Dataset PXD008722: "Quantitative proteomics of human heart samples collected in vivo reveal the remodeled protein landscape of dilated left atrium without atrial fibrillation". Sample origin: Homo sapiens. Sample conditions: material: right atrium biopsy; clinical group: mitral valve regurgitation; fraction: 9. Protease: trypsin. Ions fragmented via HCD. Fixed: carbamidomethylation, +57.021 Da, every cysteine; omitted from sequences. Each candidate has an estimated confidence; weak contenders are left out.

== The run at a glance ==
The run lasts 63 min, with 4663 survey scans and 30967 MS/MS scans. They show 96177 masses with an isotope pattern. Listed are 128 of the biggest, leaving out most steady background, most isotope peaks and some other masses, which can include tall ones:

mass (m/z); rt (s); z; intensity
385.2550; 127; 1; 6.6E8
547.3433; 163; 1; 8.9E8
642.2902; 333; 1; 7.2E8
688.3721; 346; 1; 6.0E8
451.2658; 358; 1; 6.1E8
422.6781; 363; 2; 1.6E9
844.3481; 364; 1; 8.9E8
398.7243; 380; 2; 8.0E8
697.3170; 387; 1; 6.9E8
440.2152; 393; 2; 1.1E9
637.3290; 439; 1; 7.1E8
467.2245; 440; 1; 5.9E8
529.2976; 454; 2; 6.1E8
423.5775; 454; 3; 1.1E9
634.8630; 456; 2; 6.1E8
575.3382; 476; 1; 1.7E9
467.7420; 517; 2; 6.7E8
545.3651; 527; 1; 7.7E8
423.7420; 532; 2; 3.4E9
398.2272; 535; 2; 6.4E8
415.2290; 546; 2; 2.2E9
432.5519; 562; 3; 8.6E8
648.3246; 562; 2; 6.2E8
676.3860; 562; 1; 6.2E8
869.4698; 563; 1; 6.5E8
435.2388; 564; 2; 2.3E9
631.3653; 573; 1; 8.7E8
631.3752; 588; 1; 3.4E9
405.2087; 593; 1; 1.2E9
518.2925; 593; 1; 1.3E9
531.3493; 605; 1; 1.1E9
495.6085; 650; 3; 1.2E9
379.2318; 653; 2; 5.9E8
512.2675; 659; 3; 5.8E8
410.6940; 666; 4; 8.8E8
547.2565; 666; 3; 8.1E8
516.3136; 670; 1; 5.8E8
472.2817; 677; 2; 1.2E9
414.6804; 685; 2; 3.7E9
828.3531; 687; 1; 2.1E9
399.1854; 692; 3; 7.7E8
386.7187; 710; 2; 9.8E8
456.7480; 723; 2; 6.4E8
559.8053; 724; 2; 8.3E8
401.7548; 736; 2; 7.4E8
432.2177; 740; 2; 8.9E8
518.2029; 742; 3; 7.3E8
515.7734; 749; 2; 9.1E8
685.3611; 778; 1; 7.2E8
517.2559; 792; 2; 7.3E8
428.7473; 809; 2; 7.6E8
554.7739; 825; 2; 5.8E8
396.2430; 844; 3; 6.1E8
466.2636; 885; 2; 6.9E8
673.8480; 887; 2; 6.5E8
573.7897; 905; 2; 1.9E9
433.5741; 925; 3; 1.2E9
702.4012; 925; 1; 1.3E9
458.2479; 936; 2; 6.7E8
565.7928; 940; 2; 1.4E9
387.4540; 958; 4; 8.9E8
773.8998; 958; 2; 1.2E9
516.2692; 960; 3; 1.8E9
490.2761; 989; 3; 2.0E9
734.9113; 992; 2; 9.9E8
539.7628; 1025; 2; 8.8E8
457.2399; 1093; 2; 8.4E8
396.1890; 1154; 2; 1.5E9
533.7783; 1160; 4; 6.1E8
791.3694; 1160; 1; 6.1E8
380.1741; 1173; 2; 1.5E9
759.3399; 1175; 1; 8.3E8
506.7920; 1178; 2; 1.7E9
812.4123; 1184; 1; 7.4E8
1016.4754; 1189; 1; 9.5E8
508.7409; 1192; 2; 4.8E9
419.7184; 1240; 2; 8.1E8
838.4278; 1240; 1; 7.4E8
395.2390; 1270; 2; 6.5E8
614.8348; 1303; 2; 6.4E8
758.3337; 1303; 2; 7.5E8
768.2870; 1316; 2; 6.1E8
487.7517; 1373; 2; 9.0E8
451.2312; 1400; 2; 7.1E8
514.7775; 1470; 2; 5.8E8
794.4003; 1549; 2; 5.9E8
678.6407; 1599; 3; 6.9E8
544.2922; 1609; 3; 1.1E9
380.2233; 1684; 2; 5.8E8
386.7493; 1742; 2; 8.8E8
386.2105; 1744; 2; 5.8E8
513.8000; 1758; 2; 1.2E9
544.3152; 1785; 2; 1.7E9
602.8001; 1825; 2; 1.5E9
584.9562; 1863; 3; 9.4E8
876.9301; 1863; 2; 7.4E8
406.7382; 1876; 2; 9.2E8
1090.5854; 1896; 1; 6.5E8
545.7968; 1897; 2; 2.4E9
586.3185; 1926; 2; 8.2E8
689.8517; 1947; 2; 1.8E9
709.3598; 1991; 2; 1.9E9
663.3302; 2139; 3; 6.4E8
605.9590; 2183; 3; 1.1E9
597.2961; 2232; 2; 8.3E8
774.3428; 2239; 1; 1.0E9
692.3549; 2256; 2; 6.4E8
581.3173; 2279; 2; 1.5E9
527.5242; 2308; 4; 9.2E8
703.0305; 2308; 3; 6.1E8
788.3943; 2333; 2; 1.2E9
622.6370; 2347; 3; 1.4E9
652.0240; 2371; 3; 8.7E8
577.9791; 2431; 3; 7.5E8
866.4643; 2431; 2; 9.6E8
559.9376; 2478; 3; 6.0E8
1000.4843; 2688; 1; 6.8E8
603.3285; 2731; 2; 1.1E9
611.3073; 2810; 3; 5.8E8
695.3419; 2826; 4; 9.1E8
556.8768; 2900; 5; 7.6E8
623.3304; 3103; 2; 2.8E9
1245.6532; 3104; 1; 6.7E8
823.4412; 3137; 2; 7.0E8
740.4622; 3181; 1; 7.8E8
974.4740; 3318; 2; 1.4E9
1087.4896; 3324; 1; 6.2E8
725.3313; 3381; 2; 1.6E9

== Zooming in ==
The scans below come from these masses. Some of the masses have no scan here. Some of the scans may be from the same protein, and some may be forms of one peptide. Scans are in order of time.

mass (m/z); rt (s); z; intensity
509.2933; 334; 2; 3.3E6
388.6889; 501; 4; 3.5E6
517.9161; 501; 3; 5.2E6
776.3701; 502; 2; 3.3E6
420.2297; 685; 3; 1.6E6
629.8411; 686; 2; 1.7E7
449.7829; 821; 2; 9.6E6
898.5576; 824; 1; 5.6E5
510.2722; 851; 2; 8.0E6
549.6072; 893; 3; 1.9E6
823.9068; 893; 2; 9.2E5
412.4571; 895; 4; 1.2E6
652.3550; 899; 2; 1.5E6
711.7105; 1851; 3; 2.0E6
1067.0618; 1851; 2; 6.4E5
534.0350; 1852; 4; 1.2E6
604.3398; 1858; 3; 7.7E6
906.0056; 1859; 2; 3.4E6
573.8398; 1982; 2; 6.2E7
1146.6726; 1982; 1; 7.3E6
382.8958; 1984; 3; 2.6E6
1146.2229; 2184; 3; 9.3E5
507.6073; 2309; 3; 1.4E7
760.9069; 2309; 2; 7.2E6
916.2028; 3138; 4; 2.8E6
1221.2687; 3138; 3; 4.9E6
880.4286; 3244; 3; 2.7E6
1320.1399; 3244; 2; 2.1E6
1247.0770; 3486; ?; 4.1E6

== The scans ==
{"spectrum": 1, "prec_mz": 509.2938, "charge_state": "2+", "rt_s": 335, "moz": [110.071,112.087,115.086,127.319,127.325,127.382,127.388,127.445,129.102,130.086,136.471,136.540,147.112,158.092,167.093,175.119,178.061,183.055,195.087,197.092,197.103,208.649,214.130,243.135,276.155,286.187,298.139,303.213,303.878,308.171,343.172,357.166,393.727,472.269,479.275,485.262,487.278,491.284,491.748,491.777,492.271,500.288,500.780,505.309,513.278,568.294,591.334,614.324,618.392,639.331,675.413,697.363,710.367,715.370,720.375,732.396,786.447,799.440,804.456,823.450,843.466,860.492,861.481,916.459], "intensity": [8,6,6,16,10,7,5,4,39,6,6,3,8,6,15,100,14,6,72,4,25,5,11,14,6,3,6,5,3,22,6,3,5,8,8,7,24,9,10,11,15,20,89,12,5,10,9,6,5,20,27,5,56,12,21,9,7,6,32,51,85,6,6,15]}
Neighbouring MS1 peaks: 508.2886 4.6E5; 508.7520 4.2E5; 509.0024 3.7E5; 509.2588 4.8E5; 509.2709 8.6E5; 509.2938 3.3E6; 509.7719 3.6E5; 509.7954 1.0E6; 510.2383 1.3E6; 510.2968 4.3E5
Annotation: 175.119 y1 +R, 303.213 y2 +K, 505.309 y4 +TT, 618.392 y5 +I, 675.413 y6 +G, 804.456 y7 +E, 214.130 b2 +GR, 343.172 b3 +E, 513.278 b5 +GI, 614.324 b6 +T, 715.370 b7 +T, 843.466 b8 +K, 158.092 y1-NH3, 286.187 y2-NH3, 786.447 y7-H2O, 393.727 y7-H2O++, 472.269 y8-NH3++, 197.103 b2-NH3, 697.363 b7-H2O, 500.288 parent-H2O++, 500.780 parent-NH3++, 112.087 immonium R-NH3
Best candidate: GREGITTKR 99%

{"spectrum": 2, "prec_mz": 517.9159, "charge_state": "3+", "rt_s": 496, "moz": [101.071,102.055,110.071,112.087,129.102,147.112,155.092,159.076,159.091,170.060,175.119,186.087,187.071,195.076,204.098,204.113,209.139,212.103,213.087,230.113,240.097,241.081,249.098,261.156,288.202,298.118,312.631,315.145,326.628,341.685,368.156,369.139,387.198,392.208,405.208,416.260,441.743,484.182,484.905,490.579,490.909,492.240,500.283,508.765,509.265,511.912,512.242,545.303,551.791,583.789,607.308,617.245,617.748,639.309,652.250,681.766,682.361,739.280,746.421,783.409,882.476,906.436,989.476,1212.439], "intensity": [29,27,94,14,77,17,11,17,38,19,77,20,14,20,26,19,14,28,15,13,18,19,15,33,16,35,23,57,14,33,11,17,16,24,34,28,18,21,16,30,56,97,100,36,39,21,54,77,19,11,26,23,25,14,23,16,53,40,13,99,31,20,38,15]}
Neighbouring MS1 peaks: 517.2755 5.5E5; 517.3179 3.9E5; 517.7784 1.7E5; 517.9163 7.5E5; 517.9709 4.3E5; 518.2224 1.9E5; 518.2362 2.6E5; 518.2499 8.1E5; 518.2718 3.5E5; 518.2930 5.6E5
Annotation: 175.119 y1 +R, 288.202 y2 +I, 416.260 y3 +Q, 545.303 y4 +E, 682.361 y5 +H, 341.685 y5++, 783.409 y6 +T, 392.208 y6++, 882.476 y7 +V, 441.743 y7++, 583.789 y9++ +M[Oxidation]H, 551.791 y9-CH4SO++, 639.309 y10-NH3++, 240.097 b2-H2O, 241.081 b2-NH3, 368.156 b3-H2O, 369.139 b3-NH3, 652.250 b5-H2O, 326.628 b5-H2O++, 101.071 a1, 230.113 a2, 511.912 parent-H2O+++, 512.242 parent-NH3+++, 102.055 immonium E, 110.071 immonium H, 112.087 immonium R-NH3
Best candidate: QEQM[Oxidation]HVTHEQIR 99%

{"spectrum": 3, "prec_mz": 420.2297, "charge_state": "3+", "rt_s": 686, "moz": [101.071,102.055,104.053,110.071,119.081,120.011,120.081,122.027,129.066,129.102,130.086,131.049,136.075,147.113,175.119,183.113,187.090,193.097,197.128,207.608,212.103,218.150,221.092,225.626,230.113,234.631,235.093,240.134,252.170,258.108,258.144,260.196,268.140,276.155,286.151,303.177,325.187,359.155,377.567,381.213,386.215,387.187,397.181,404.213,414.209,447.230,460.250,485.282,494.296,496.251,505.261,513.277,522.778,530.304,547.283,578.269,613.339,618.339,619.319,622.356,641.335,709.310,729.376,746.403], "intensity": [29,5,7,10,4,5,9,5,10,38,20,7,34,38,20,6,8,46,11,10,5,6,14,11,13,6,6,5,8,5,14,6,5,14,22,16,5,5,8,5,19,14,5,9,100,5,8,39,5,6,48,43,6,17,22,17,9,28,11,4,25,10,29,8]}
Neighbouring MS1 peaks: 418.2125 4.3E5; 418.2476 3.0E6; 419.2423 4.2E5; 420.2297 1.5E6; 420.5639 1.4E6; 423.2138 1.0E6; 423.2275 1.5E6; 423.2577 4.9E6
Annotation: 147.113 y1 +K, 276.155 y2 +E, 404.213 y3 +Q, 505.261 y4 +T, 618.339 y5 +I, 746.403 y6 +Q, 286.151 b2 +RE, 414.209 b3 +Q, 207.608 b3++, 513.277 b4 +V, 641.335 b5 +Q, 129.102 y1-H2O, 130.086 y1-NH3, 258.144 y2-H2O, 387.187 y3-NH3, 729.376 y6-NH3, 268.140 b2-H2O, 397.181 b3-NH3, 496.251 b4-NH3, 386.215 a3, 485.282 a4, 613.339 a5, 212.103 int. TQ-H2O, 230.113 int. TQ, 258.108 int. EQ, 359.155 int. TQE, 101.071 immonium Q, 102.055 immonium E
Best candidate: REQVQITQEK 99%

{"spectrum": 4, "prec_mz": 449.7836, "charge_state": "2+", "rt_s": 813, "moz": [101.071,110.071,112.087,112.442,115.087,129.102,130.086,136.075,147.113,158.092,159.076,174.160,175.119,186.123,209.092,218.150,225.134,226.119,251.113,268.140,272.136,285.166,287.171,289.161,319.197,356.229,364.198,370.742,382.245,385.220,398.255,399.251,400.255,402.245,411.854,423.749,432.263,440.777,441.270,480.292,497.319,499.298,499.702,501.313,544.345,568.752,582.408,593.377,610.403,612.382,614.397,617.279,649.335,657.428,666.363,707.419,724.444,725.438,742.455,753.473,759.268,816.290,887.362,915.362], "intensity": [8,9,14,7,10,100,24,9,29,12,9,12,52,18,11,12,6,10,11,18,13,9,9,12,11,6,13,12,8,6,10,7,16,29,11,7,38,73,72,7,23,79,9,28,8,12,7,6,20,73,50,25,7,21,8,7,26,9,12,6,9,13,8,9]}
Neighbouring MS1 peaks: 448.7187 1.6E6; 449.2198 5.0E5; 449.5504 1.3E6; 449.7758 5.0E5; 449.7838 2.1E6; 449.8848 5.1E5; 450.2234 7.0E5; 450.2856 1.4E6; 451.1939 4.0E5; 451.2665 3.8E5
Annotation: 175.119 y1 +R, 289.161 y2 +N, 402.245 y3 +I, 501.313 y4 +V, 614.397 y5 +L, 285.166 b2 +QR, 398.255 b3 +L, 497.319 b4 +V, 610.403 b5 +I, 724.444 b6 +N, 158.092 y1-NH3, 272.136 y2-NH3, 385.220 y3-NH3, 753.473 y6-NH3, 268.140 b2-NH3, 480.292 b4-NH3, 593.377 b5-NH3, 707.419 b6-NH3, 101.071 a1, 582.408 a5, 440.777 parent-H2O++, 441.270 parent-NH3++, 112.087 immonium R-NH3
Best candidate: QRLVINR 99%

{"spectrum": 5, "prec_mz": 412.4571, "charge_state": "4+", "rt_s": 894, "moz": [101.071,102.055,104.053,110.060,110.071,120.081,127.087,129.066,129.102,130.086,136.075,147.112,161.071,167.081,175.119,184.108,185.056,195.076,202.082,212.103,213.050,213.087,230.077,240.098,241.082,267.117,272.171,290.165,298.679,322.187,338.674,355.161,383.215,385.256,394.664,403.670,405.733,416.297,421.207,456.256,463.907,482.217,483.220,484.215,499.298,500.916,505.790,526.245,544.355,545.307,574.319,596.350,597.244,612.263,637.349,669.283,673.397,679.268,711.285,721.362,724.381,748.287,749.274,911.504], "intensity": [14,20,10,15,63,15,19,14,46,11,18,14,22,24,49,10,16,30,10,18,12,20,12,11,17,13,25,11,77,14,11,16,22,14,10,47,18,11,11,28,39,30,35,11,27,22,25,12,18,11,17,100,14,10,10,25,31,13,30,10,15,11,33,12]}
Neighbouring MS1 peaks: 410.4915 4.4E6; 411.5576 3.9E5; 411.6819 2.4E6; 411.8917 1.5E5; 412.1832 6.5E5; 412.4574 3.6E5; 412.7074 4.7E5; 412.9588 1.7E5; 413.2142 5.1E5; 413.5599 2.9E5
Annotation: 147.112 y1 +K, 416.297 y3 +IR, 544.355 y4 +Q, 673.397 y5 +E, 405.733 y6++ +H, 911.504 y7 +T, 456.256 y7++, 505.790 y8++ +V, 574.319 y9++ +H, 383.215 y9+++, 241.082 b2 +[Gln->pyro-Glu]-QE, 129.102 y1-H2O, 130.086 y1-NH3, 213.087 a2, 101.071 immonium Q, 102.055 immonium E, 104.053 immonium M, 110.071 immonium H
Best candidate: [Gln->pyro-Glu]-QEQMHVTHEQIRK 99%

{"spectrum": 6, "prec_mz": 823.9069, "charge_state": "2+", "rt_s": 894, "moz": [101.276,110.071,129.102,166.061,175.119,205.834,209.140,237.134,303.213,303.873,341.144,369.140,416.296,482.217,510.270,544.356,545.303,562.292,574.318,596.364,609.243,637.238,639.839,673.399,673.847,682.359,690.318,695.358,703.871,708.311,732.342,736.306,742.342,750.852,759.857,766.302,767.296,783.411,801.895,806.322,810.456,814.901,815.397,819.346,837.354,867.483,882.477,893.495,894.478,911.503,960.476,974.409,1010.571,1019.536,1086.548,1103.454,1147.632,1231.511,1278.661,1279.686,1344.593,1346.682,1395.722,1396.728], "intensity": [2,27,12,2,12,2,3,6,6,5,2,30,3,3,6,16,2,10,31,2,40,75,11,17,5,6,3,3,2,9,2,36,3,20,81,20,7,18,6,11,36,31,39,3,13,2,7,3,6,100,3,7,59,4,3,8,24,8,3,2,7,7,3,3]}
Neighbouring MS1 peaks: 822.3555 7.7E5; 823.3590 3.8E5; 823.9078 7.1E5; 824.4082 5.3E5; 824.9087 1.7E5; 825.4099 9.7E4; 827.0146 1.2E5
Same neutral mass as scan 5, in a different charge state and at about the same time. Recurring here: scan 5's y3, y4, y5, y7 and y9++.
Annotation: 303.213 y2 +RK, 416.296 y3 +I, 544.356 y4 +Q, 673.399 y5 +E, 810.456 y6 +H, 911.503 y7 +T, 1010.571 y8 +V, 1147.632 y9 +H, 574.318 y9++, 1278.661 y10 +M, 639.839 y10++, 703.871 y11++ +Q, 369.140 b3 +[Gln->pyro-Glu]-QEQ, 637.238 b5 +MH, 736.306 b6 +V, 837.354 b7 +T, 974.409 b8 +H, 1103.454 b9 +E, 1231.511 b10 +Q, 1344.593 b11 +I, 750.852 b12++ +R, 129.102 y1-H2O, 893.495 y7-H2O, 894.478 y7-NH3, 695.358 y11-NH3++, 819.346 b7-H2O, 742.342 b12-NH3++, 341.144 a3, 609.243 a5, 708.311 a6, 814.901 parent-H2O++, 815.397 parent-NH3++, 209.140 int. HV-CO, 237.134 int. HV, 110.071 immonium H
Best candidate: [Gln->pyro-Glu]-QEQMHVTHEQIRK 99%

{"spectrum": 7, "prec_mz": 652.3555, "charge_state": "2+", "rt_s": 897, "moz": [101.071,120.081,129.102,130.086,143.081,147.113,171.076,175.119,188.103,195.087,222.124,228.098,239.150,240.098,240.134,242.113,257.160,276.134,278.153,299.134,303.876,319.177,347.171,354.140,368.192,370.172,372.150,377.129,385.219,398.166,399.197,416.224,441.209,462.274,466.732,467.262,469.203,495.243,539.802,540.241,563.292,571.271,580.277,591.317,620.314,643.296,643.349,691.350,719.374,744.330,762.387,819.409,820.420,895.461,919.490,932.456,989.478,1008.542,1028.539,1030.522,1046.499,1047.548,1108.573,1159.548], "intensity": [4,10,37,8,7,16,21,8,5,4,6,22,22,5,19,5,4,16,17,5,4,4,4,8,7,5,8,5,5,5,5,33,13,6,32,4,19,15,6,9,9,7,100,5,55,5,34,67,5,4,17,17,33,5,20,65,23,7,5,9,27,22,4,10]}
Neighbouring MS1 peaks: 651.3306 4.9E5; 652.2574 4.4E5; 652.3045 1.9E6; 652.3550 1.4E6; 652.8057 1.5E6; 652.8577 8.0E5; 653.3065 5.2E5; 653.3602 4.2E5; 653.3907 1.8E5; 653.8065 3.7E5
Annotation: 147.113 y1 +K, 278.153 y2 +M, 462.274 y4 +AI, 591.317 y5 +E, 719.374 y6 +Q, 820.420 y7 +T, 919.490 y8 +V, 1047.548 y9 +Q, 257.160 b2 +QK, 385.219 b3 +Q, 129.102 y1-H2O, 130.086 y1-NH3, 1030.522 y9-NH3, 239.150 b2-H2O, 240.134 b2-NH3, 368.192 b3-NH3, 467.262 b4-NH3, 895.461 b8-H2O, 1008.542 b9-H2O, 101.071 a1, 643.349 parent-H2O++
Best candidate: QKQVTQEAIMK 99%

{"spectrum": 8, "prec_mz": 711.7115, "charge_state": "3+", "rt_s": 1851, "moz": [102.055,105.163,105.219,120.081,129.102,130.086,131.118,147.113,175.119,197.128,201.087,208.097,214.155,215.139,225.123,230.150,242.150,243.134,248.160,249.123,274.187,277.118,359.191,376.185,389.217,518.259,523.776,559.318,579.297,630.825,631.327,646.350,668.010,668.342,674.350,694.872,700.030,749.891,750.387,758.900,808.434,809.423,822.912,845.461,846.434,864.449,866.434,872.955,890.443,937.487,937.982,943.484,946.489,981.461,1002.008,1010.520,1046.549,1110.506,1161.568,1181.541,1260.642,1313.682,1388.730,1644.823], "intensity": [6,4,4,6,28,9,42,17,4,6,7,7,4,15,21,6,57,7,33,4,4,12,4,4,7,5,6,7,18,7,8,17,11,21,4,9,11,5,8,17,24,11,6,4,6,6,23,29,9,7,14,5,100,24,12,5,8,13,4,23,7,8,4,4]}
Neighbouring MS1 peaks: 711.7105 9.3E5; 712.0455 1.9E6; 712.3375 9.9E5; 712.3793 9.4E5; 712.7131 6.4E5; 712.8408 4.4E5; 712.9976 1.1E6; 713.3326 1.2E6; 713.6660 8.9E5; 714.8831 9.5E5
Annotation: 147.113 y1 +K, 248.160 y2 +T, 579.297 y5 +TTE, 890.443 y8 +PVD, 1046.549 y9 +R, 523.776 y9++, 1161.568 y10 +D, 1260.642 y11 +V, 630.825 y11++, 1388.730 y12 +K, 694.872 y12++, 758.900 y13++ +Q, 808.434 y14++ +V, 872.955 y15++ +E, 946.489 y16++ +F, 631.327 y16+++, 1010.520 y17++ +Q, 242.150 b2 +LQ, 389.217 b3 +F, 518.259 b4 +E, 943.484 b16++, 129.102 y1-H2O, 130.086 y1-NH3, 230.150 y2-H2O, 359.191 y3-H2O, 749.891 y13-H2O++, 750.387 y13-NH3++, 864.449 y15-NH3++, 937.487 y16-H2O++, 937.982 y16-NH3++, 1002.008 y17-NH3++, 225.123 b2-NH3, 214.155 a2, 197.128 int. PV, 249.123 int. FE-CO, 277.118 int. FE, 376.185 int. FEV, 102.055 immonium E, 120.081 immonium F
Best candidate: LQFEVQKVDRPVDTTETK 99%
Likely interfering peptide: ELAEDGYSGVEVR/2 at m/z 712.34, with 175.119 y1, 243.134 b2, 274.187 y2, 559.318 y5, 646.350 y6, 866.434 y8, 981.461 y9, 1110.506 y10, 1181.541 y11

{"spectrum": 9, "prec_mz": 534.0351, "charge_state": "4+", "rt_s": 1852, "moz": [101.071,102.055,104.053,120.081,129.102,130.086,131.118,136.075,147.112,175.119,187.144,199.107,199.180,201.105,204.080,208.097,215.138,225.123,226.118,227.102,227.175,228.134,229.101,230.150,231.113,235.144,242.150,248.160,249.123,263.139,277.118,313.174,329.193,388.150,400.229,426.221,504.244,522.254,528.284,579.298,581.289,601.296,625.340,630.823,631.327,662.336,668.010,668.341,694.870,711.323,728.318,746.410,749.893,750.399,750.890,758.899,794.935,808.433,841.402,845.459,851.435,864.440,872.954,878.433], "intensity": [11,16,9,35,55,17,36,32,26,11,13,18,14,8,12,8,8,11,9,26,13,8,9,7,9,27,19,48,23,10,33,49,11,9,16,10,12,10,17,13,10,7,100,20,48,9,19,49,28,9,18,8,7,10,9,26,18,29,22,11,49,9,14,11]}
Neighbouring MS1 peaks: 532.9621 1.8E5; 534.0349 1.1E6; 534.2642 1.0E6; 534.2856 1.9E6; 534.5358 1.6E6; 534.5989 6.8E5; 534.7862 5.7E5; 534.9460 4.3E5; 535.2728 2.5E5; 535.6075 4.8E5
Same neutral mass as scan 8, at another charge and at about the same time. Recurring here: that scan's y2, y5, y11++, y12++, y13++, y14++, y15++ and y16+++.
Annotation: 147.112 y1 +K, 248.160 y2 +T, 579.298 y5 +TTE, 581.289 y10++, 630.823 y11++ +V, 694.870 y12++ +K, 758.899 y13++ +Q, 808.433 y14++ +V, 872.954 y15++ +E, 631.327 y16+++ +F, 242.150 b2 +LQ, 129.102 y1-H2O, 130.086 y1-NH3, 230.150 y2-H2O, 231.113 y4-NH3++, 749.893 y13-H2O++, 864.440 y15-NH3++, 225.123 b2-NH3, 504.244 int. QFEV, 101.071 immonium Q, 102.055 immonium E, 120.081 immonium F, 750.399 y13-H2O++ iso1
Best candidate: LQFEVQKVDRPVDTTETK 99%

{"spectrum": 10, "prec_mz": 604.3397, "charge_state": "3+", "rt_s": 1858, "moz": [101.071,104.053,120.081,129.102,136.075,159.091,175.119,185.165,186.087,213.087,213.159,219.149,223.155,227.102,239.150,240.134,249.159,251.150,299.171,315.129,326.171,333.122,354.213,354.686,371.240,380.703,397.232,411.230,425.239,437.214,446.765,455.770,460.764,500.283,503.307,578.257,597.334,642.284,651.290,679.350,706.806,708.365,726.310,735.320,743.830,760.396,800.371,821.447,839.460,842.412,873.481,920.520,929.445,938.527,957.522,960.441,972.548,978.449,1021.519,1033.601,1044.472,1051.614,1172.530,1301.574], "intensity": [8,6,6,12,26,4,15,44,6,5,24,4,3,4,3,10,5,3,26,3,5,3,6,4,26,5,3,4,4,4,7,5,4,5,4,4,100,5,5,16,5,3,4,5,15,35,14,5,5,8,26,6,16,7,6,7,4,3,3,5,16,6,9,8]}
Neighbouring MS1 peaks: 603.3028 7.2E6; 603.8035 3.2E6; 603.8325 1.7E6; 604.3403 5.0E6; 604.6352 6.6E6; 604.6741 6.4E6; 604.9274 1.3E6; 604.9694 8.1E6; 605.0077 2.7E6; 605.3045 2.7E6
Annotation: 175.119 y1 +R, 371.240 y3 +PV, 500.283 y4 +E, 597.334 y5 +P, 299.171 y5++, 760.396 y6 +Y, 380.703 y6++, 873.481 y7 +L, 972.548 y8 +V, 839.460 b7, 938.527 b8 +V, 1051.614 b9 +L, 354.213 y3-NH3, 240.134 b2-H2O, 708.365 b6-H2O, 354.686 b6-H2O++, 821.447 b7-H2O, 411.230 b7-H2O++, 920.520 b8-H2O, 460.764 b8-H2O++, 1033.601 b9-H2O, 213.087 int. PD, 227.102 int. PE, 326.171 int. PDI, 425.239 int. PDIV, 101.071 immonium Q, 136.075 immonium Y
Best candidate: EKQKPDIVLYPEPVR 99%
Likely interfering peptide: IVLGQEQDSYGGKFDR/3 at m/z 604.63, with 213.159 b2, 437.214 y3, 679.350 y6, 842.412 y7, 929.445 y8, 1044.472 y9, 1172.530 y10, 1301.574 y11

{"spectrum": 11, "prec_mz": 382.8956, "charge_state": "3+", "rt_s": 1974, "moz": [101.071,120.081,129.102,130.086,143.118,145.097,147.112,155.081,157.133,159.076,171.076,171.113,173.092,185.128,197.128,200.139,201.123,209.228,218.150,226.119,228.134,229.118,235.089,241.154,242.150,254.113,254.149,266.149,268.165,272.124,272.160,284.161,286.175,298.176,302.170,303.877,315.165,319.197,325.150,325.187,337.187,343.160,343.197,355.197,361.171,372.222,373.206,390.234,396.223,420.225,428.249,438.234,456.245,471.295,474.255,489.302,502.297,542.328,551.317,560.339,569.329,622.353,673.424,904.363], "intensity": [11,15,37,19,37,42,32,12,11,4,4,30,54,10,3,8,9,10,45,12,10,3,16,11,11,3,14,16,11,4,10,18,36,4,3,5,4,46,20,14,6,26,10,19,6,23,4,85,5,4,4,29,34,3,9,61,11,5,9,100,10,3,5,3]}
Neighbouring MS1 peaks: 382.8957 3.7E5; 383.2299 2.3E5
Annotation: 147.112 y1 +K, 218.150 y2 +A, 319.197 y3 +T, 390.234 y4 +A, 489.302 y5 +V, 560.339 y6 +A, 673.424 y7 +I, 173.092 b2 +TA, 286.175 b3 +L, 373.206 b4 +S, 474.255 b5 +T, 129.102 y1-H2O, 130.086 y1-NH3, 200.139 y2-H2O, 201.123 y2-NH3, 302.170 y3-NH3, 372.222 y4-H2O, 471.295 y5-H2O, 542.328 y6-H2O, 272.160 y6-NH3++, 155.081 b2-H2O, 268.165 b3-H2O, 355.197 b4-H2O, 456.245 b5-H2O, 569.329 b6-H2O, 145.097 a2, 143.118 int. AV-CO, 157.133 int. AL-CO, 171.113 int. AV, 185.128 int. AL, 242.150 int. AVA, 343.197 int. AVAT
Best candidate: TALSTIAVATAK 99%

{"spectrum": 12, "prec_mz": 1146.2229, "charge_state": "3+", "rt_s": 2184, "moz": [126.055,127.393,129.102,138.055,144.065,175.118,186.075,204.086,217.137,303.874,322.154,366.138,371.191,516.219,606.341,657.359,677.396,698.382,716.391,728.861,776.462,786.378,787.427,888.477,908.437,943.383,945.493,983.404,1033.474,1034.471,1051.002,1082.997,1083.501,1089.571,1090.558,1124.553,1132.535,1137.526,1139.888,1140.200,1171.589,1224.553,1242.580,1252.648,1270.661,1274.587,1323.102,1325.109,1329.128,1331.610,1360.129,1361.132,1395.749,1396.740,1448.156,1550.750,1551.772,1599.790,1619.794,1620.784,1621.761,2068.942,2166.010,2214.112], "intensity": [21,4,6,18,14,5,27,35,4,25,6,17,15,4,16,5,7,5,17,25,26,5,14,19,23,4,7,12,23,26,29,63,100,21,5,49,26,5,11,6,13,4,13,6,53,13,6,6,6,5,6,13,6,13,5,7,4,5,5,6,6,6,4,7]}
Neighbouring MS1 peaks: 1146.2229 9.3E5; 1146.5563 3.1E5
Annotation: 175.118 y1 +R, 322.154 y2 +M[Oxidation], 983.404 y9, 1034.471 y18++, 1082.997 y19++ +P, 1132.535 y20++ +V, 1360.129 y25++, 716.391 b7, 787.427 b8 +A, 888.477 b9 +T, 945.493 b10 +G, 1171.589 b12 +PE, 1270.661 b13 +V, 1051.002 y19-CH4SO++, 698.382 b7-H2O, 1252.648 b13-H2O, 1621.761 b31-H2O++, 1139.888 parent-NH3+++, 606.341 int. PPPWK, 1083.501 y19++ iso1
Best candidate: KTQASTVATGPEVPPPWKQEGYVASSSEAEM[Oxidation]R selected as M+2 90%

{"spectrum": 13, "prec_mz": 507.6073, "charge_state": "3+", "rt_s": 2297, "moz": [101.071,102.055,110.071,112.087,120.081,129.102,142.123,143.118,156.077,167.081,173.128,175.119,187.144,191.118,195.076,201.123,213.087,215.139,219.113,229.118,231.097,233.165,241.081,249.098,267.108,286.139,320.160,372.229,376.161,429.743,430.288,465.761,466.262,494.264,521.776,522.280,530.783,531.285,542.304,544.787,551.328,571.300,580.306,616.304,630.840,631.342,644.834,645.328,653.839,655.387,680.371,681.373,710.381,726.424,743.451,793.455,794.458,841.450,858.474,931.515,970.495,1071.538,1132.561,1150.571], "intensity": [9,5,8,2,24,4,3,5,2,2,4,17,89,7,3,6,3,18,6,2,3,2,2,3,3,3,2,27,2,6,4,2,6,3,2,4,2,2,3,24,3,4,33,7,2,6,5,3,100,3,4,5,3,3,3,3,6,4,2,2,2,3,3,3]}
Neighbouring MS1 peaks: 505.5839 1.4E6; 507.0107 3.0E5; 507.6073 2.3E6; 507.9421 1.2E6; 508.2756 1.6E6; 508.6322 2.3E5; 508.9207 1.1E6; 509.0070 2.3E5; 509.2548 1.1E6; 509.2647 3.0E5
Annotation: 175.119 y1 +R, 430.288 y3 +VR, 743.451 y6 +ALE, 372.229 y6++, 858.474 y7 +D, 429.743 y7++, 494.264 y8++ +E, 544.787 y9++ +T, 580.306 y10++ +A, 653.839 y11++ +F, 710.381 y12++ +L, 215.139 b2 +TL, 542.304 y4-NH3, 655.387 y5-NH3, 726.424 y6-NH3, 841.450 y7-NH3, 970.495 y8-NH3, 1071.538 y9-NH3, 571.300 y10-H2O++, 644.834 y11-H2O++, 645.328 b6-H2O, 187.144 a2, 191.118 int. FA-CO, 201.123 int. EV-CO, 213.087 int. TE-H2O, 219.113 int. FA, 229.118 int. EV, 231.097 int. TE, 320.160 int. FAT, 102.055 immonium E, 112.087 immonium R-NH3, 120.081 immonium F
Best candidate: TLFATEDALEVRR 99%

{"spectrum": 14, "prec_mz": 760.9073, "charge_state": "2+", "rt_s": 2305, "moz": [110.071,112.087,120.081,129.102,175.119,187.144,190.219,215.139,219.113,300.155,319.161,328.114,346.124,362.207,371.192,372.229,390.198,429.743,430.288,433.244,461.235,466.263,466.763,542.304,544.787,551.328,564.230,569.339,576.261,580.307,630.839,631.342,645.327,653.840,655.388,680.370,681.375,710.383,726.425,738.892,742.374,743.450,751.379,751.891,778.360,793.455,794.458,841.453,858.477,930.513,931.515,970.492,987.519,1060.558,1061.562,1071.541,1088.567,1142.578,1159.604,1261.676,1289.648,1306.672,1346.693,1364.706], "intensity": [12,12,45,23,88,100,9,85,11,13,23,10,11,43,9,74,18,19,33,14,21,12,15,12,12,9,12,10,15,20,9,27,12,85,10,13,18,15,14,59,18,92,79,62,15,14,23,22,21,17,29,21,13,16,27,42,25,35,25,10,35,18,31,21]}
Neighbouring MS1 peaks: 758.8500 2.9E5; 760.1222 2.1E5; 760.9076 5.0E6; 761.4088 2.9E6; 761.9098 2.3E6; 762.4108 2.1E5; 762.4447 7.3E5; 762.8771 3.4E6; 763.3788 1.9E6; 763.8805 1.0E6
The same neutral mass as scan 13, at another charge and at about the same time. The peaks in common include that scan's y6, y6++, y7, y7++, y9++, y10++, y11++ and y12++.
Annotation: 175.119 y1 +R, 430.288 y3 +VR, 743.450 y6 +ALE, 372.229 y6++, 858.477 y7 +D, 429.743 y7++, 987.519 y8 +E, 1088.567 y9 +T, 544.787 y9++, 1159.604 y10 +A, 580.307 y10++, 1306.672 y11 +F, 653.840 y11++, 710.383 y12++ +L, 215.139 b2 +TL, 362.207 b3 +F, 433.244 b4 +A, 778.360 b7 +TED, 1346.693 b12, 542.304 y4-NH3, 655.388 y5-NH3, 726.425 y6-NH3, 841.453 y7-NH3, 970.492 y8-NH3, 1071.541 y9-NH3, 1142.578 y10-NH3, 1289.648 y11-NH3, 645.327 b6-H2O, 187.144 a2, 219.113 int. FA, 300.155 int. DAL, 328.114 int. TED-H2O, 346.124 int. TED, 112.087 immonium R-NH3, 120.081 immonium F
Best candidate: TLFATEDALEVRR 99%

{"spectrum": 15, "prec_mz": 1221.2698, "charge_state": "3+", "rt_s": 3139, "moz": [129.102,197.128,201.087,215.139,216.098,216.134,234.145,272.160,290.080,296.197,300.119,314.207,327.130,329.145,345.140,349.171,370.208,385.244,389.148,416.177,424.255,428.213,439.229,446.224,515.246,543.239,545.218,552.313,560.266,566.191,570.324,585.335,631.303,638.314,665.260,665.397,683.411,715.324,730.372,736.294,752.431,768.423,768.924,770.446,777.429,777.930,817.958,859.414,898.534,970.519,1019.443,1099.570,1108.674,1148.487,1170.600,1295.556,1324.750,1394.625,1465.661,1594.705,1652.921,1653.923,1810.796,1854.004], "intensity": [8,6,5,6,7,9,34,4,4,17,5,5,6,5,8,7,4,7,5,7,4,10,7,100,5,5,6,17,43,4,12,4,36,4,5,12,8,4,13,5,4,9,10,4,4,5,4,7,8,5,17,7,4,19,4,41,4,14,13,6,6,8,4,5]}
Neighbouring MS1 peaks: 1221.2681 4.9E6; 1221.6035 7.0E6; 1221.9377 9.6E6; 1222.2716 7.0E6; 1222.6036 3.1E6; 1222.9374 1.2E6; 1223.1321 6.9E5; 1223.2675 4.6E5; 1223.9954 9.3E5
Annotation: 234.145 y2 +SK, 349.171 y3 +D, 446.224 y4 +P, 560.266 y5 +N, 631.303 y6 +A, 730.372 y7 +V, 859.414 y8 +E, 1019.443 y9 +C, 1148.487 y10 +E, 1295.556 y11 +F, 1394.625 y12 +V, 1465.661 y13 +A, 1594.705 y14 +E, 215.139 b2 +LT, 314.207 b3 +V, 385.244 b4 +A, 570.324 b7 +GGA, 683.411 b8 +I, 770.446 b9 +S, 898.534 b10 +K, 1108.674 b12 +PL, 1324.750 b14 +TD, 777.429 b16++ +QT, 1652.921 b17 +V, 970.519 b20++ +AES, 129.102 y1-H2O, 216.134 y2-H2O, 428.213 y4-H2O, 543.239 y5-NH3, 197.128 b2-H2O, 296.197 b3-H2O, 424.255 b5-H2O, 552.313 b7-H2O, 665.397 b8-H2O, 752.431 b9-H2O, 768.423 b16-H2O++, 817.958 b17-H2O++, 201.087 int. AE, 216.098 int. SQ, 272.160 int. TVA, 290.080 int. EC, 300.119 int. PDS, 327.130 int. NPD, 329.145 int. QEA, 345.140 int. TDQ, 389.148 int. CEV, 416.177 int. AESQ, 566.191 int. FECE, 768.924 b16-H2O++ iso1, 777.930 b16++ iso1, 1653.923 b17 iso1
Best candidate: LTVAGGAISKPLTDQTVAESQEAVFECEVANPDSK 99%

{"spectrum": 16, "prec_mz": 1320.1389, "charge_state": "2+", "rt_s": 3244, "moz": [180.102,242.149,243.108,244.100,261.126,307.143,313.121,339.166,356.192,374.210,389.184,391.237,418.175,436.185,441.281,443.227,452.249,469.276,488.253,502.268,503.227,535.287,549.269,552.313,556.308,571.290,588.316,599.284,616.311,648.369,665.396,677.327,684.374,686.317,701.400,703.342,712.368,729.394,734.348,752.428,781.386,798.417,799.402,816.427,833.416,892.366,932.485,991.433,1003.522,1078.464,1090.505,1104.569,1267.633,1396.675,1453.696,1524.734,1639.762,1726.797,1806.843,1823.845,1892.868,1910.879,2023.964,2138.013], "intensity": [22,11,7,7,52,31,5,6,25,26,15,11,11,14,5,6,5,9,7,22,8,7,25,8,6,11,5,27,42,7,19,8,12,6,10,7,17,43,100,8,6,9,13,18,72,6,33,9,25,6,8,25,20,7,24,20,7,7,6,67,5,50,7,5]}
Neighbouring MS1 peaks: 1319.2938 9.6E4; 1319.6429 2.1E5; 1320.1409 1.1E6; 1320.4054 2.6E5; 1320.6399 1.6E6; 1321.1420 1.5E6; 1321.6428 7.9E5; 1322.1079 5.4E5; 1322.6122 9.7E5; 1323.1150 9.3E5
Annotation: 307.143 y2 +CK, 436.185 y3 +E, 549.269 y4 +L, 677.327 y5 +Q, 734.348 y6 +G, 833.416 y7 +V, 932.485 y8 +V, 1003.522 y9 +A, 1104.569 y10 +T, 1267.633 y11 +Y, 1396.675 y12 +E, 1453.696 y13 +G, 1524.734 y14 +A, 1639.762 y15 +D, 1726.797 y16 +S, 1823.845 y17 +P, 1910.879 y18 +S, 2023.964 y19 +I, 2138.013 y20 +N, 261.126 b2 +LM[Oxidation], 374.210 b3 +L, 502.268 b4 +Q, 616.311 b5 +N, 729.394 b6 +I, 816.427 b7 +S, 1806.843 b17, 418.175 y3-H2O, 1892.868 y18-H2O, 552.313 b5-CH4SO, 599.284 b5-NH3, 665.396 b6-CH4SO, 712.368 b6-NH3, 752.428 b7-CH4SO, 798.417 b7-H2O, 799.402 b7-NH3, 588.316 a5, 701.400 a6, 242.149 int. LQ, 243.108 int. QN, 356.192 int. LQN, 389.184 int. M[Oxidation]LQ, 443.227 int. QNIS, 469.276 int. LQNI, 503.227 int. M[Oxidation]LQN
Best candidate: LM[Oxidation]LQNISPSDAGEYTAVVGQLECK 99%

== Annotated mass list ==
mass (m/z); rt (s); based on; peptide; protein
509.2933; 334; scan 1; GREGITTKR; TTN
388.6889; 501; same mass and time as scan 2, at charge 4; QEQM[Oxidation]HVTHEQIR; TTN
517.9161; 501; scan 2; QEQM[Oxidation]HVTHEQIR; TTN
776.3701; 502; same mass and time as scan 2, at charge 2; QEQM[Oxidation]HVTHEQIR; TTN
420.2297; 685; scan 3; REQVQITQEK; TTN
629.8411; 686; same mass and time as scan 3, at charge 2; REQVQITQEK; TTN
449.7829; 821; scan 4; QRLVINR; TTN
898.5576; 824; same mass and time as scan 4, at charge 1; QRLVINR; TTN
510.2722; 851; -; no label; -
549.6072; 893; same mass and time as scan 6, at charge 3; [Gln->pyro-Glu]-QEQMHVTHEQIRK; TTN
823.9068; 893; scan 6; [Gln->pyro-Glu]-QEQMHVTHEQIRK; TTN
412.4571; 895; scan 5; [Gln->pyro-Glu]-QEQMHVTHEQIRK; TTN
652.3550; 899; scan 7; QKQVTQEAIMK; a variant or close relative of TTN
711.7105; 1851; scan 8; LQFEVQKVDRPVDTTETK; TTN
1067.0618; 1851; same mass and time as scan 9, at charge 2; LQFEVQKVDRPVDTTETK; TTN
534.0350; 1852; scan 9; LQFEVQKVDRPVDTTETK; TTN
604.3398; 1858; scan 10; EKQKPDIVLYPEPVR; TTN
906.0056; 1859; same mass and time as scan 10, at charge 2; EKQKPDIVLYPEPVR; TTN
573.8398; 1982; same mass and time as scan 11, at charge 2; TALSTIAVATAK; TTN
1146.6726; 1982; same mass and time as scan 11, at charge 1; TALSTIAVATAK; TTN
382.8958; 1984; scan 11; TALSTIAVATAK; TTN
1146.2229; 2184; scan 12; KTQASTVATGPEVPPPWKQEGYVASSSEAEM[Oxidation]R selected as M+2; TTN
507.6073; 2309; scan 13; TLFATEDALEVRR; MYO1C
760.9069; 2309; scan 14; TLFATEDALEVRR; MYO1C
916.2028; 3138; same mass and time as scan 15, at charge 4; LTVAGGAISKPLTDQTVAESQEAVFECEVANPDSK; TTN
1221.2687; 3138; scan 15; LTVAGGAISKPLTDQTVAESQEAVFECEVANPDSK; TTN
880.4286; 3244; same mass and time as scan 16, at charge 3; LM[Oxidation]LQNISPSDAGEYTAVVGQLECK; TTN
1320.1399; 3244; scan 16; LM[Oxidation]LQNISPSDAGEYTAVVGQLECK; TTN
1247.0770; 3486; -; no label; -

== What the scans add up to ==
- Scans 1, 2, 3, 4, 5, 6, 7, 8, 9, 10, 11, 12, 15 and 16: 12 peptides of Titin (TTN, Q8WZ42) or of its close relatives.